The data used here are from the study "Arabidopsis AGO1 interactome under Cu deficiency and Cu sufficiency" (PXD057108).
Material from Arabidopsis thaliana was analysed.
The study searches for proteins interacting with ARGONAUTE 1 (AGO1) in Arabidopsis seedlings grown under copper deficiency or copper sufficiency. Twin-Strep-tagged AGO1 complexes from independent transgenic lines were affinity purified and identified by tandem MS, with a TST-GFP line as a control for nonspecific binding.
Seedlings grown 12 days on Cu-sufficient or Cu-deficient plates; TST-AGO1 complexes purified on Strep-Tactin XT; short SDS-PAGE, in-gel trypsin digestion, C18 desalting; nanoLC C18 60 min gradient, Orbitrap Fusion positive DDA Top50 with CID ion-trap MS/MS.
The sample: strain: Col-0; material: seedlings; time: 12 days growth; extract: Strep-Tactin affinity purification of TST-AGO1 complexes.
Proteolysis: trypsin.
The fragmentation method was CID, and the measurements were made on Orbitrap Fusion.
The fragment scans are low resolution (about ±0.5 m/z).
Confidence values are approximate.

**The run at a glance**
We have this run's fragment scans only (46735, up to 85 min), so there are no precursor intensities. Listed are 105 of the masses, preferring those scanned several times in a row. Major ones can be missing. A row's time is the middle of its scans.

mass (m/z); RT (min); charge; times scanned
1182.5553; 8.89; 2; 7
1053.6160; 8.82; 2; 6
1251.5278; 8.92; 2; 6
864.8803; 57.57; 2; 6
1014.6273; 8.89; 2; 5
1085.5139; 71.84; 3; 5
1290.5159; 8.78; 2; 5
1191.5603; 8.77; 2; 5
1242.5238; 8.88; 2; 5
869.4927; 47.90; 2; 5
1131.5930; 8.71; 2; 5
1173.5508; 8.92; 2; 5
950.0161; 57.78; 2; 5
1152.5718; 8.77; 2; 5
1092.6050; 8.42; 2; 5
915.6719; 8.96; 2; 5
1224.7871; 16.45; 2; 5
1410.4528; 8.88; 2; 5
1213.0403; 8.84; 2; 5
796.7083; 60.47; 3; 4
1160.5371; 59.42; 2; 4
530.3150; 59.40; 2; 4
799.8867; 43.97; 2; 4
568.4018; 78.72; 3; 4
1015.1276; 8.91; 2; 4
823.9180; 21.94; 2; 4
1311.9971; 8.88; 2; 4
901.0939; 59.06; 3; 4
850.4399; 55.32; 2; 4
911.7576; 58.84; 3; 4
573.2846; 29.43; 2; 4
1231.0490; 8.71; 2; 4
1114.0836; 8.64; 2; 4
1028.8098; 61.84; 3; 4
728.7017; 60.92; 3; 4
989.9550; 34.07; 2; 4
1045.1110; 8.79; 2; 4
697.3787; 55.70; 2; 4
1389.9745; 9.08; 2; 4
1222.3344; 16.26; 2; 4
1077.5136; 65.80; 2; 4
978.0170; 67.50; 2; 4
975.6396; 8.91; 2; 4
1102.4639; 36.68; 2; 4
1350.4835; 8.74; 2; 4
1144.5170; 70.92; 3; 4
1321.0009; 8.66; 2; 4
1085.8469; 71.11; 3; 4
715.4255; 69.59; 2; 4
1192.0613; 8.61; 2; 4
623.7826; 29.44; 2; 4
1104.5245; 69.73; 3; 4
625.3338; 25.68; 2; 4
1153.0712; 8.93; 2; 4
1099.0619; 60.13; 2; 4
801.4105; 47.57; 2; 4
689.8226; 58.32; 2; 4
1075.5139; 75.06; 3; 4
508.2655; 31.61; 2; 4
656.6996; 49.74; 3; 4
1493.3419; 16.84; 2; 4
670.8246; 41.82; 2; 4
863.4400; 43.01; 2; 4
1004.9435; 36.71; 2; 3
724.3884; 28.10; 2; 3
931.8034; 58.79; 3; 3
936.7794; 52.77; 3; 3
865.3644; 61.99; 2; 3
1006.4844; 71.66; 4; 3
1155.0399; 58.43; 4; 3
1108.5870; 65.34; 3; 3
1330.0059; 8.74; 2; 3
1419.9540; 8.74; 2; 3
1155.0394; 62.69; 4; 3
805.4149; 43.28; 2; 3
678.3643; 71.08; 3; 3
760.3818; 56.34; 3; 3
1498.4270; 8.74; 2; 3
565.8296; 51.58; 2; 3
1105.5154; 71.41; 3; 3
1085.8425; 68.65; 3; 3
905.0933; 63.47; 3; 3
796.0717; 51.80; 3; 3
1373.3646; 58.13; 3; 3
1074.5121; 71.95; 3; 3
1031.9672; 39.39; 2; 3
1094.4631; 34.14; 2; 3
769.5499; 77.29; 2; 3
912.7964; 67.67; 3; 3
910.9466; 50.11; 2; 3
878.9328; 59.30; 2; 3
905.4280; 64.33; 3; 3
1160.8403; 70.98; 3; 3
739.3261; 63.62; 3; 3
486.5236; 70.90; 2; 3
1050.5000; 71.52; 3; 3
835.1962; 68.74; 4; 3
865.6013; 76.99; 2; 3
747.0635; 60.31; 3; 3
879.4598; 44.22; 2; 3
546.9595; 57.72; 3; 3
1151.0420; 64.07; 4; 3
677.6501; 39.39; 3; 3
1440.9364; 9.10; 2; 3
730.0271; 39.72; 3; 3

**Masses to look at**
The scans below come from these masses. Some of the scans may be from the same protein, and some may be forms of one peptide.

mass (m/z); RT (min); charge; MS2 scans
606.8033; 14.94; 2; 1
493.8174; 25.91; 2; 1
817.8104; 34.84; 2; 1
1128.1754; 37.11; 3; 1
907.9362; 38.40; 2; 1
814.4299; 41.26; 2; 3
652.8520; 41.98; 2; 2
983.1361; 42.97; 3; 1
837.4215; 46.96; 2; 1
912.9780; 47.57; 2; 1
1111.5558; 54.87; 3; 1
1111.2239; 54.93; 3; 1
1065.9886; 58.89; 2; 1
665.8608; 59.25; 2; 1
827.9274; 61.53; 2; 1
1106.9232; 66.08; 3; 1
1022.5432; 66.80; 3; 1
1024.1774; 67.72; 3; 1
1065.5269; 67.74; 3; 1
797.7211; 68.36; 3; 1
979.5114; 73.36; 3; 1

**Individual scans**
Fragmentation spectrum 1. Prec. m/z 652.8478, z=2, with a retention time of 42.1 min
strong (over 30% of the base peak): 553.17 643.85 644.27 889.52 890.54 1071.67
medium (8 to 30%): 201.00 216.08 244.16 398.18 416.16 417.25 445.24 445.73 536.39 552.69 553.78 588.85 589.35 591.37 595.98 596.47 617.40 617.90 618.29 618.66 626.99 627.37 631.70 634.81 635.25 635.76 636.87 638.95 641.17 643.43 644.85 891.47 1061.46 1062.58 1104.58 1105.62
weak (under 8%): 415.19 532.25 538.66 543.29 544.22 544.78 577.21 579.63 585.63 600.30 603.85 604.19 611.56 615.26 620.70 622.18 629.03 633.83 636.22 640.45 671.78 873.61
Call: TVSQPGGSSFLPK 90%
Interpreted peaks:
889.52 → y9
644.27 → prec-H2O^2+
416.16 → b4
398.18 → b4-H2O
1104.58 → y11
244.16 → y2
201.00 → b2
445.24 → y9^2+
552.69 → y11^2+
1061.46 → b11
591.37 → y5
627.37 → b7

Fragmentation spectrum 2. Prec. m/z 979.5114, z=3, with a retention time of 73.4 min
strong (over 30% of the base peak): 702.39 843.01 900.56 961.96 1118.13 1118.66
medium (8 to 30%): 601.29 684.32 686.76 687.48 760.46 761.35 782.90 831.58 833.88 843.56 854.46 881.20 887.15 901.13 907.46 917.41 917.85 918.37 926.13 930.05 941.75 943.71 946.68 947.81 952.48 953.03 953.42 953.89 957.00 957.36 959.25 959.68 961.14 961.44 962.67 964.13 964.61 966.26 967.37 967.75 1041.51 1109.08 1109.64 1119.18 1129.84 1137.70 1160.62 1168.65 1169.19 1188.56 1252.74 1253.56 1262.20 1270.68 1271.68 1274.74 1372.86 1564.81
Call: EAPVGFTPPQLDPNTPSPIFAGSTGGLLR 90%
Interpreted peaks:
843.01 → y17^2+
702.39 → b7
900.56 → y18^2+
1252.74 → b12
1168.65 → y23^2+
1253.56 → b12 M+1
831.58 → y9
1137.70 → b11
1270.68 → y25^2+
760.46 → y8
1372.86 → y14
601.29 → b6
1564.81 → b15
957.36 → y19^2+
782.90 → b15^2+
761.35 → y8 M+1

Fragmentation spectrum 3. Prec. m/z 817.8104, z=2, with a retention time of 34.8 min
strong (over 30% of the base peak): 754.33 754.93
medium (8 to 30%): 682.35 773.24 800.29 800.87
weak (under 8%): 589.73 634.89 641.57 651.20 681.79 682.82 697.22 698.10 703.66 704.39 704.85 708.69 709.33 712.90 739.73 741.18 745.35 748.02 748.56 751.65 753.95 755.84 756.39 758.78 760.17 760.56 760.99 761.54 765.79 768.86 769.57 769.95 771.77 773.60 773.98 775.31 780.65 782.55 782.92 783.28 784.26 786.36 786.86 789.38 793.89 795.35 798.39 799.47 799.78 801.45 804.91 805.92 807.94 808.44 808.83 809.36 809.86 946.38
Call: unidentified

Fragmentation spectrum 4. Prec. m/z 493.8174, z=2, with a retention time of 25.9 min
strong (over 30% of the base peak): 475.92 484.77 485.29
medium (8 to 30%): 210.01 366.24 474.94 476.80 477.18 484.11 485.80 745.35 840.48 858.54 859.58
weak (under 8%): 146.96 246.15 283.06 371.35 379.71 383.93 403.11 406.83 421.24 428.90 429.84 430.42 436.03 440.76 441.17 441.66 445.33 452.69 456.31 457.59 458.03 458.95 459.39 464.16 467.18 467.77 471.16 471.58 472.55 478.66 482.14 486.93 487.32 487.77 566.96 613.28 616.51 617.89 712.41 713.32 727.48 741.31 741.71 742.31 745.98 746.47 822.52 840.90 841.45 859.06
Call: KLEELKVK 90%
Interpreted peaks:
484.77 → prec-H2O^2+
858.54 → y7
745.35 → y6
840.48 → b7
741.31 → b6
822.52 → b7-H2O
487.32 → y4
613.28 → b5
246.15 → y2
482.14 → b4-H2O
146.96 → y1

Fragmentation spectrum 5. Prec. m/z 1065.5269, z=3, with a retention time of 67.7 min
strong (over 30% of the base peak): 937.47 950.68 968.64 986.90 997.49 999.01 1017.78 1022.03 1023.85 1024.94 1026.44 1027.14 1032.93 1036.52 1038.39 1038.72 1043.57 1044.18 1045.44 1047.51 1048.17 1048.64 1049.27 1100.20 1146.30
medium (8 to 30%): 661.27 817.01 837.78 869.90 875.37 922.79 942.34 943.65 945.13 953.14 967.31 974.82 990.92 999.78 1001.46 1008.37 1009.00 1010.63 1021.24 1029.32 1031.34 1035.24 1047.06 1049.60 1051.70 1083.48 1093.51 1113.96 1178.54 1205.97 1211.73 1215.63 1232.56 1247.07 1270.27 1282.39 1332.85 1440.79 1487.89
Call: STAAFFGSPGLQNAILQSPQNTSSQPWSSGK selected as M+1 45%; alternatively something unlisted 55%
Interpreted peaks:
1036.52 → b11
1009.00 → b20^2+
1178.54 → y11
661.27 → y6

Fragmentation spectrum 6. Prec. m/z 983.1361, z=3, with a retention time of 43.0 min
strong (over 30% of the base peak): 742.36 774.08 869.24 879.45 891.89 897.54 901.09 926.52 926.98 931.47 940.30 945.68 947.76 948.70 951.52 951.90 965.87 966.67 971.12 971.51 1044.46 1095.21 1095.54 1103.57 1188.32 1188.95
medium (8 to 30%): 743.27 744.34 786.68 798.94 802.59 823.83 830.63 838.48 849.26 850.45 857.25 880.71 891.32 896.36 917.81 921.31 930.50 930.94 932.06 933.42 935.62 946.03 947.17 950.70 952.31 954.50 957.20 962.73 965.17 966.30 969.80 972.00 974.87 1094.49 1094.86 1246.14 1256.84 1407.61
Call: LGSNSNGETSHSVIDVEASLAHPQGGGGNR 90%
Interpreted peaks:
879.45 → y9
742.36 → y8
1188.32 → y24^2+
1044.46 → y21^2+
1095.54 → y22^2+
1103.57 → b22^2+
945.68 → y29^3+
743.27 → y8 M+1
933.42 → y10-NH3
930.50 → b10-NH3

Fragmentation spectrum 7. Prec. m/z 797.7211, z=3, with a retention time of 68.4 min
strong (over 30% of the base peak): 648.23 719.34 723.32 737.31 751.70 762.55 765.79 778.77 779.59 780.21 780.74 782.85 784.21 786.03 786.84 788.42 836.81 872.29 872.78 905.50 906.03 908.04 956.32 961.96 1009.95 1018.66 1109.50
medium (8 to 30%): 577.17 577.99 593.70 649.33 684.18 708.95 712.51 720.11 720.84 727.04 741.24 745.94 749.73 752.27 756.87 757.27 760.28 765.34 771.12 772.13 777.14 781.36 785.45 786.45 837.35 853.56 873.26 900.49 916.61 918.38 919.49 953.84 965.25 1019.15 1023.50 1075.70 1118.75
Call: KISDGDLQDVLM(ox)AAQAAADSAER 90%
Interpreted peaks:
836.81 → b16^2+
908.04 → b18^2+
648.23 → y6
872.29 → b17^2+
719.34 → y7
737.31 → b14^2+
1109.50 → b22^2+
918.38 → y9
577.17 → y5
1075.70 → y21^2+

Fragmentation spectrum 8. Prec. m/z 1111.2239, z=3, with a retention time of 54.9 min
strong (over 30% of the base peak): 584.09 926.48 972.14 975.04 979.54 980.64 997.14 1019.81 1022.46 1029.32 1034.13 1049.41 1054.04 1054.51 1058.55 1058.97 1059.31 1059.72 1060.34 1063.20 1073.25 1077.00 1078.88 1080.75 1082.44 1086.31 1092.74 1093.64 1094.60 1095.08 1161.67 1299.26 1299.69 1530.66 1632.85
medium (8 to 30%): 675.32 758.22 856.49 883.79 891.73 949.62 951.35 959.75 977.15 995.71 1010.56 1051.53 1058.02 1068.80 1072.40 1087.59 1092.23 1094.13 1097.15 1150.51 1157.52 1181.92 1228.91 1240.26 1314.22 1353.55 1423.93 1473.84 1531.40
Call: GMNGSAPVKPLNQSALYGNSALGGGLAAGYQDPR 60%; alternatively something unlisted 40%
Interpreted peaks:
584.09 → b12^2+
1530.66 → b32^2+
1029.32 → b21^2+
1161.67 → y12
1019.81 → y21^2+
1299.26 → b28^2+
1086.31 → b22^2+
1010.56 → y21-H2O^2+ or y31^3+
1087.59 → y11-NH3
1092.23 → y33^3+
883.79 → y18^2+

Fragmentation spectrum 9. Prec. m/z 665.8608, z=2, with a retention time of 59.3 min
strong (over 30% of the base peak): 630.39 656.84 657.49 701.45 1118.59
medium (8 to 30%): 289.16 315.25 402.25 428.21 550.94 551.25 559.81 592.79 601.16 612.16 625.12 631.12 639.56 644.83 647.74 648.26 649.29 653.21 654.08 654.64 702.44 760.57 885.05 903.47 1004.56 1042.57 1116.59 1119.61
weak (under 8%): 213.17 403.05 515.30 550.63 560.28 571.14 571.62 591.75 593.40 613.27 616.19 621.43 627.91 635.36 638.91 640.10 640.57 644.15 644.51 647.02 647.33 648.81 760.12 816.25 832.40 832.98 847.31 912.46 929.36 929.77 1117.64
Call: SKEAVWDLINR 95%
Interpreted peaks:
656.84 → prec-H2O^2+
630.39 → y5
701.45 → b6
402.25 → y3
289.16 → y2
1042.57 → b9
702.44 → b6 M+1
929.36 → b8
912.46 → b8-NH3
403.05 → y3 M+1

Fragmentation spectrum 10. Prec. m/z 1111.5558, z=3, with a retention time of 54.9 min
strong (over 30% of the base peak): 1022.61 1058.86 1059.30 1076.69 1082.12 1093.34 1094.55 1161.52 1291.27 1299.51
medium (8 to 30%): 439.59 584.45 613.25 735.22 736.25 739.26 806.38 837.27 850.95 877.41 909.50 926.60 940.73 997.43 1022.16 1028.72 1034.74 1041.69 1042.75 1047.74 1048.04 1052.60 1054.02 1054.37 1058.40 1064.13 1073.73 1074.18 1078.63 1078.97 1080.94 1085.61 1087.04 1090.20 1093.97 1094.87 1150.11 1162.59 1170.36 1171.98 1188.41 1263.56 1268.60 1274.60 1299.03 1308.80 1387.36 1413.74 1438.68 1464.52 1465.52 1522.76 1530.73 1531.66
Call: GMNGSAPVKPLNQSALYGNSALGGGLAAGYQDPR selected as M+1 85%; alternatively something unlisted 15%
Interpreted peaks:
1161.52 → y12
1299.51 → b28^2+
877.41 → y8
1162.59 → y12 M+1
1171.98 → b25^2+
1263.56 → b27^2+
806.38 → y7
1052.60 → b11
735.22 → y6
940.73 → y19^2+
1274.60 → y13
1530.73 → b32^2+

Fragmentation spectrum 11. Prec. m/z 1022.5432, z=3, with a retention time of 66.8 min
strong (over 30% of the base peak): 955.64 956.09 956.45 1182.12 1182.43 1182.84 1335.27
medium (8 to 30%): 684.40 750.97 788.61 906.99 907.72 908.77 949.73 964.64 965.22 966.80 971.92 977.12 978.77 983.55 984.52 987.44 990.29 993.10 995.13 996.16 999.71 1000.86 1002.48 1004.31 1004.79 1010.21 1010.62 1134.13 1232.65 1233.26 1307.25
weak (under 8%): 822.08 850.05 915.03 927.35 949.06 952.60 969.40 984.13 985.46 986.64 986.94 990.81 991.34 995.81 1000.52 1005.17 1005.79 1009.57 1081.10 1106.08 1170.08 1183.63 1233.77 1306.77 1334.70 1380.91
Call: EAPVGFTPPQLDPNTPSPIFAGSTGGLLRK selected as M+1 55%; alternatively something unlisted 45%
Interpreted peaks:
955.64 → y28^3+ or y19-H2O^2+
1182.12 → y23^2+
906.99 → y18^2+
1232.65 → y24^2+
964.64 → y19^2+
684.40 → b7-H2O
788.61 → y23^3+
750.97 → y15^2+
1334.70 → y26^2+

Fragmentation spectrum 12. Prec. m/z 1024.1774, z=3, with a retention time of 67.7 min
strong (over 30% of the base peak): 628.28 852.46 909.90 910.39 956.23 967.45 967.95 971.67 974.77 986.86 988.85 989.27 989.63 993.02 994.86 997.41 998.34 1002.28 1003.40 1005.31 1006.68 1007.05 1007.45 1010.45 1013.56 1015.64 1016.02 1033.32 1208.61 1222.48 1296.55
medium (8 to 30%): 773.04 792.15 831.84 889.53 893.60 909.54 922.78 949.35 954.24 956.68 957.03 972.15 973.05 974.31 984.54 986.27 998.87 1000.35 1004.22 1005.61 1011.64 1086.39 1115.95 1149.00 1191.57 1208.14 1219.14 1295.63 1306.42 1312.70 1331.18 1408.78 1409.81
Call: C(cam)DVDIRKDLYGNIVLSGGSTMFPGIADR selected as M+1 60%; alternatively C(cam)DVDIRKDLYGN(deam)IVLSGGSTMFPGIADR 25%; alternatively something unlisted 15%
Interpreted peaks, assuming the first:
1007.45 → y9
1002.28 → b8
988.85 → b18^2+
628.28 → y6
1003.40 → b8 M+1
1208.61 → y12
831.84 → b14^2+
1295.63 → y13
1408.78 → y14

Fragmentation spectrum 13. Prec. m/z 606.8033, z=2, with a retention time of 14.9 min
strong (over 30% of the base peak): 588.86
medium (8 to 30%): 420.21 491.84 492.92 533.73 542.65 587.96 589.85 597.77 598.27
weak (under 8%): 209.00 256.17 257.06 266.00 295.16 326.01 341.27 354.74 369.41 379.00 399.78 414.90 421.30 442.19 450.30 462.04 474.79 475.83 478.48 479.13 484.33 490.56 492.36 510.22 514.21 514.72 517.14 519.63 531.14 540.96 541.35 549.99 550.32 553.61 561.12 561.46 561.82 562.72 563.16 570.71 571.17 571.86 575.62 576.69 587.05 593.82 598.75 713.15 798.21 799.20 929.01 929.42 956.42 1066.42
Call: ANASAGEKEAHK 99%
Interpreted peaks:
597.77 → prec-H2O^2+
533.73 → b11^2+
484.33 → y4
257.06 → b3
1066.42 → b11
929.42 → b10
956.42 → y9

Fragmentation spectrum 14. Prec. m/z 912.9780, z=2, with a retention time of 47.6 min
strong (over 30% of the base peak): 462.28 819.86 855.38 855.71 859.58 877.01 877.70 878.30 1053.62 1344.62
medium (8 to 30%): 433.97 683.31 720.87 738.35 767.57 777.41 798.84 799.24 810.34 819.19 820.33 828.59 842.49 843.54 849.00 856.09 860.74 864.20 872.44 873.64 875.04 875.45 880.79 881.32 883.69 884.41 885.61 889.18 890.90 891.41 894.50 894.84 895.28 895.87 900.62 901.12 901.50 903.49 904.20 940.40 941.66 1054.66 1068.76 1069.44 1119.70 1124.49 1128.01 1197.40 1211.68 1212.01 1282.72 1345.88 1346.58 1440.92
Call: DGVLGTASAPIHTISTER 99%
Interpreted peaks:
1053.62 → y9
855.38 → y17^2+
1211.68 → y11
777.41 → y15^2+
904.20 → prec-H2O^2+
1282.72 → y12
1119.70 → b12
720.87 → y14^2+
1124.49 → y10
1054.66 → y9 M+1
683.31 → b8-H2O
1440.92 → y14

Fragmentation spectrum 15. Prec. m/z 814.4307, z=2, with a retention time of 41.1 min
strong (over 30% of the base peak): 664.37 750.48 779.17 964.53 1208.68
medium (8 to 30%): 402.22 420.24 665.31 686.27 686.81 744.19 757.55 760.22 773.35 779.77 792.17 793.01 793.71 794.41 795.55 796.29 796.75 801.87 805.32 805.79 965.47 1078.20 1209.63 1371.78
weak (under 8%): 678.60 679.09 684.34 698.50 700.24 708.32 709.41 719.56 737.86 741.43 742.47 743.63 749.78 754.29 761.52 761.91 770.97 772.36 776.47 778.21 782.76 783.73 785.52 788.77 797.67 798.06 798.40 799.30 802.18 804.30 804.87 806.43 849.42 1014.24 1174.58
Call: KKYPGGAFDPLGYSK 99%
Interpreted peaks:
664.37 → y6
1208.68 → y12
964.53 → b9
779.17 → y7
750.48 → y14^2+
805.79 → prec-H2O^2+
665.31 → y6 M+1
686.27 → y13^2+
965.47 → b9 M+1
1209.63 → y12 M+1
1371.78 → y13
420.24 → b3
402.22 → b3-H2O
761.52 → y7-H2O
684.34 → b7-H2O
849.42 → b8
1174.58 → b11

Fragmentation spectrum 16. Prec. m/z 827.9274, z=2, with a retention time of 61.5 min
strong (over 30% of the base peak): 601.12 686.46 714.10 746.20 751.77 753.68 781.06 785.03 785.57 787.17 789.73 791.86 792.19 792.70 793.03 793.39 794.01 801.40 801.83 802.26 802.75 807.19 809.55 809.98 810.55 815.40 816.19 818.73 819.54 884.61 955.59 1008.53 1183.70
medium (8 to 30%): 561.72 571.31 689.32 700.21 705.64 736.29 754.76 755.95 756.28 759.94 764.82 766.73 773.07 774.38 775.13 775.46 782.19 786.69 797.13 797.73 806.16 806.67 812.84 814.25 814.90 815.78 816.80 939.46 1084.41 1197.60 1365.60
Call: C(cam)PDVEVAVVDISVPR 99%
Interpreted peaks:
955.59 → y9
785.57 → y7
1183.70 → y11
884.61 → y8
818.73 → prec-H2O^2+
686.46 → y6
601.12 → b5
700.21 → b6
1084.41 → b10
571.31 → y5
1365.60 → b13-H2O
1197.60 → b11
786.69 → y7 M+1

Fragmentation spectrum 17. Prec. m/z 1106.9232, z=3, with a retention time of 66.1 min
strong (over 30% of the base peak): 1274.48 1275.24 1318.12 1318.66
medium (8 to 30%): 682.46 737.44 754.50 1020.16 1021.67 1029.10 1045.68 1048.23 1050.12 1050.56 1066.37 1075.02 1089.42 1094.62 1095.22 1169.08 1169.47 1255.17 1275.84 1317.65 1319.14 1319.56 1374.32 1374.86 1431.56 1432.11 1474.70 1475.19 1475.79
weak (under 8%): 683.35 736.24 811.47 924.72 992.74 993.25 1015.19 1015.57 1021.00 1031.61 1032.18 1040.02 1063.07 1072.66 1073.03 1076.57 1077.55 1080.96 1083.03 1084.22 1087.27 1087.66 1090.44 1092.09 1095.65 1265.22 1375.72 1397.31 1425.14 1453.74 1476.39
Call: VSALSNLSPLLGQNQDTNEGVEKIEPIPSIR 90%
Interpreted peaks:
1274.48 → y23^2+
1318.12 → y24^2+
1475.19 → y27^2+
1020.16 → y18^2+ or b20^2+
682.46 → y6
1169.08 → y21^2+
1374.32 → y25^2+
1431.56 → y26^2+
754.50 → b8-H2O
1084.22 → y19^2+
924.72 → y8
811.47 → y7
1077.55 → b11-H2O
683.35 → y6 M+1

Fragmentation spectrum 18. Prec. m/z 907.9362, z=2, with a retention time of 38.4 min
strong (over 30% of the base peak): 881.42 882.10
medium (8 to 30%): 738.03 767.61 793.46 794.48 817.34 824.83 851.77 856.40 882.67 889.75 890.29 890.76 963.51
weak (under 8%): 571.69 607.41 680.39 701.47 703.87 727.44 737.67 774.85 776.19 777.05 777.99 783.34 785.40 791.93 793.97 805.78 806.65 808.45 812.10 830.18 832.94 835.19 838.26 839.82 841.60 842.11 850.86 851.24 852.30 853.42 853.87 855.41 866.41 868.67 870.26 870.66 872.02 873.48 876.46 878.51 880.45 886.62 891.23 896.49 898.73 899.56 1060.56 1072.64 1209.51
Call: GLGLHEEVQPSMDSSTK 90%
Interpreted peaks:
794.48 → y14^2+
738.03 → y13^2+
963.51 → b9
817.34 → b8-H2O
607.41 → b6
1060.56 → b10

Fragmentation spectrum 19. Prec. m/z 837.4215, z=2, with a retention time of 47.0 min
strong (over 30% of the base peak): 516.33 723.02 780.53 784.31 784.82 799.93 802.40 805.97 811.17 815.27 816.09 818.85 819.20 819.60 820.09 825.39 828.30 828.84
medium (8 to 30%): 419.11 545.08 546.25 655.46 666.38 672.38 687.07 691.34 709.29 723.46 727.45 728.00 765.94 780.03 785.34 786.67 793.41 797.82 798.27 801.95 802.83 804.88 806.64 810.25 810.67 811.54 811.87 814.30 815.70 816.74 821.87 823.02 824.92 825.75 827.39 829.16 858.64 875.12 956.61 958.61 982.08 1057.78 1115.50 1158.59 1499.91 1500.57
Call: GYMFTTTAEREIVR 90%
Interpreted peaks:
828.30 → prec-H2O^2+
802.40 → b7
516.33 → y4
727.45 → y12^2+
1499.91 → b13
672.38 → y5
1158.59 → b10
956.61 → y8-NH3
655.46 → y5-NH3

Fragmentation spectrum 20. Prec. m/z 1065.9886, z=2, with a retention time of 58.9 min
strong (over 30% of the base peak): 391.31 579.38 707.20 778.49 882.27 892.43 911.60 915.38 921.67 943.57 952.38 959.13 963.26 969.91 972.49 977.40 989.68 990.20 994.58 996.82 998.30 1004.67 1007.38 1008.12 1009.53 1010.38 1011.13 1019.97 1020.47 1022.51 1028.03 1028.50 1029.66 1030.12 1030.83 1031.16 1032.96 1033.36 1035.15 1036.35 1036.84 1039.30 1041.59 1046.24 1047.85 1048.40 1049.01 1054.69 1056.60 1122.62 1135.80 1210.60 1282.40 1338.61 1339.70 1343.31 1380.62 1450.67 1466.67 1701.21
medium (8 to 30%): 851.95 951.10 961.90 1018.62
Call: GIMESFQQDTSEAQSTPFK 99%
Interpreted peaks:
1210.60 → y11
994.58 → y9
1338.61 → y12
1339.70 → y12 M+1
391.31 → y3
778.49 → y7
579.38 → y5
1466.67 → y13
1018.62 → b9-H2O

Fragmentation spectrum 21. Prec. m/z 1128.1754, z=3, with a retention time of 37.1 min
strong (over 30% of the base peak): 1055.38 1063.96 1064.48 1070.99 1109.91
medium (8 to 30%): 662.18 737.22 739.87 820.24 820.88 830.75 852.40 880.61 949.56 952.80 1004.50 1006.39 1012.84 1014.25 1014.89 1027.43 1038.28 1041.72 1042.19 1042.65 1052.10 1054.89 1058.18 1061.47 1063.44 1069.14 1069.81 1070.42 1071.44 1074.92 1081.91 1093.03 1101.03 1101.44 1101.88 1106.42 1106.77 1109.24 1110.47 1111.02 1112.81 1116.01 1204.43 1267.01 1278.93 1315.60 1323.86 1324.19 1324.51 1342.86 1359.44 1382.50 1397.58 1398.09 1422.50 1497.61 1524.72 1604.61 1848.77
Call: AETSSLFNSEQNNQQPQTHSSM(ox)EKPQFDR selected as M+1 25%; alternatively AETSSLFNSEQNN(deam)QQPQTHSSM(ox)EKPQFDR 15%; alternatively AETSSLFNSEQNNQQ(deam)PQTHSSM(ox)EKPQFDR 15%; alternatively AETSSLFNSEQNNQ(deam)QPQTHSSM(ox)EKPQFDR 15%; alternatively something unlisted 30%
Interpreted peaks, assuming the first:
1063.96 → b28-H2O^3+
1055.38 → y27-H2O^3+
1070.99 → b19^2+
852.40 → y14^2+
1397.58 → y23^2+
1323.86 → y22^2+
662.18 → y5
952.80 → b17^2+
1497.61 → y25^2+
1267.01 → y21^2+
1604.61 → b28^2+
1422.50 → b13
739.87 → y12^2+
1061.47 → y27^3+

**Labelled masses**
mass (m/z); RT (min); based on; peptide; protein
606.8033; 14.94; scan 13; ANASAGEKEAHK; SEC24B
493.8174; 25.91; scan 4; KLEELKVK; LHCA1
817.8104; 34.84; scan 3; unassigned; -
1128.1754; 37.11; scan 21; AETSSLFNSEQNNQQPQTHSSM(ox)EKPQFDR selected as M+1 (only a guess); ISTL1, if the peptide is right
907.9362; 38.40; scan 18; GLGLHEEVQPSMDSSTK; FTSH4
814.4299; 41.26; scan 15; KKYPGGAFDPLGYSK; LHCA1
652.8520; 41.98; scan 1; TVSQPGGSSFLPK; NUP214
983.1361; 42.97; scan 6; LGSNSNGETSHSVIDVEASLAHPQGGGGNR; CREG-like beta-barrel domain-containing protein (A0A178VLY9)
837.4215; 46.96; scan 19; GYMFTTTAEREIVR; ACT7 (or a close relative)
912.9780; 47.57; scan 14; DGVLGTASAPIHTISTER; FTSH4
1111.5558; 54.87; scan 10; GMNGSAPVKPLNQSALYGNSALGGGLAAGYQDPR selected as M+1; ECT4
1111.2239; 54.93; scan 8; GMNGSAPVKPLNQSALYGNSALGGGLAAGYQDPR (uncertain); ECT4, if the peptide is right
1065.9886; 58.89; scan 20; GIMESFQQDTSEAQSTPFK; NUP214
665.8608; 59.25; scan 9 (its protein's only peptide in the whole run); SKEAVWDLINR; F18N11.100 (rests on one peptide)
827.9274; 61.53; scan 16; C(cam)PDVEVAVVDISVPR; UGD2
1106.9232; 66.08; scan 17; VSALSNLSPLLGQNQDTNEGVEKIEPIPSIR; NUP214
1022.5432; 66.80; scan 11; EAPVGFTPPQLDPNTPSPIFAGSTGGLLRK selected as M+1 (uncertain); psaD1 (or a close relative), if the peptide is right
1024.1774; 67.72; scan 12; C(cam)DVDIRKDLYGNIVLSGGSTMFPGIADR selected as M+1 (uncertain); ACT7
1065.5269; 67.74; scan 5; STAAFFGSPGLQNAILQSPQNTSSQPWSSGK selected as M+1 (only a guess); NUP214, if the peptide is right
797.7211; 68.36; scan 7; KISDGDLQDVLM(ox)AAQAAADSAER; ISTL1
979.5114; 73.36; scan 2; EAPVGFTPPQLDPNTPSPIFAGSTGGLLR; psaD1 (or a close relative)

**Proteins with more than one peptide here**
- Scans 1, 17 and 20: 3 peptides of Nuclear pore complex protein NUP214 (NUP214, F4I1T7). These scans cover residues 661-691, 1069-1087 and 1138-1150 of its 1819 residues. Scan 5 may belong here too.
- Scans 4 and 15: 2 peptides of Chlorophyll a-b binding protein 6, chloroplastic (LHCA1, Q01667). These scans cover residues 165-179 and 183-190 of its 241 residues.
- Scans 12 and 19: 2 peptides of Actin-7 (ACT7, P53492). These scans cover residues 199-212 and 287-314 of its 377 residues. 1 of the peptides could also come from a close relative.
- Scans 14 and 18: 2 peptides of ATP-dependent zinc metalloprotease FTSH 4, mitochondrial (FTSH4, O80983). These scans cover residues 156-173 and 209-225 of its 717 residues.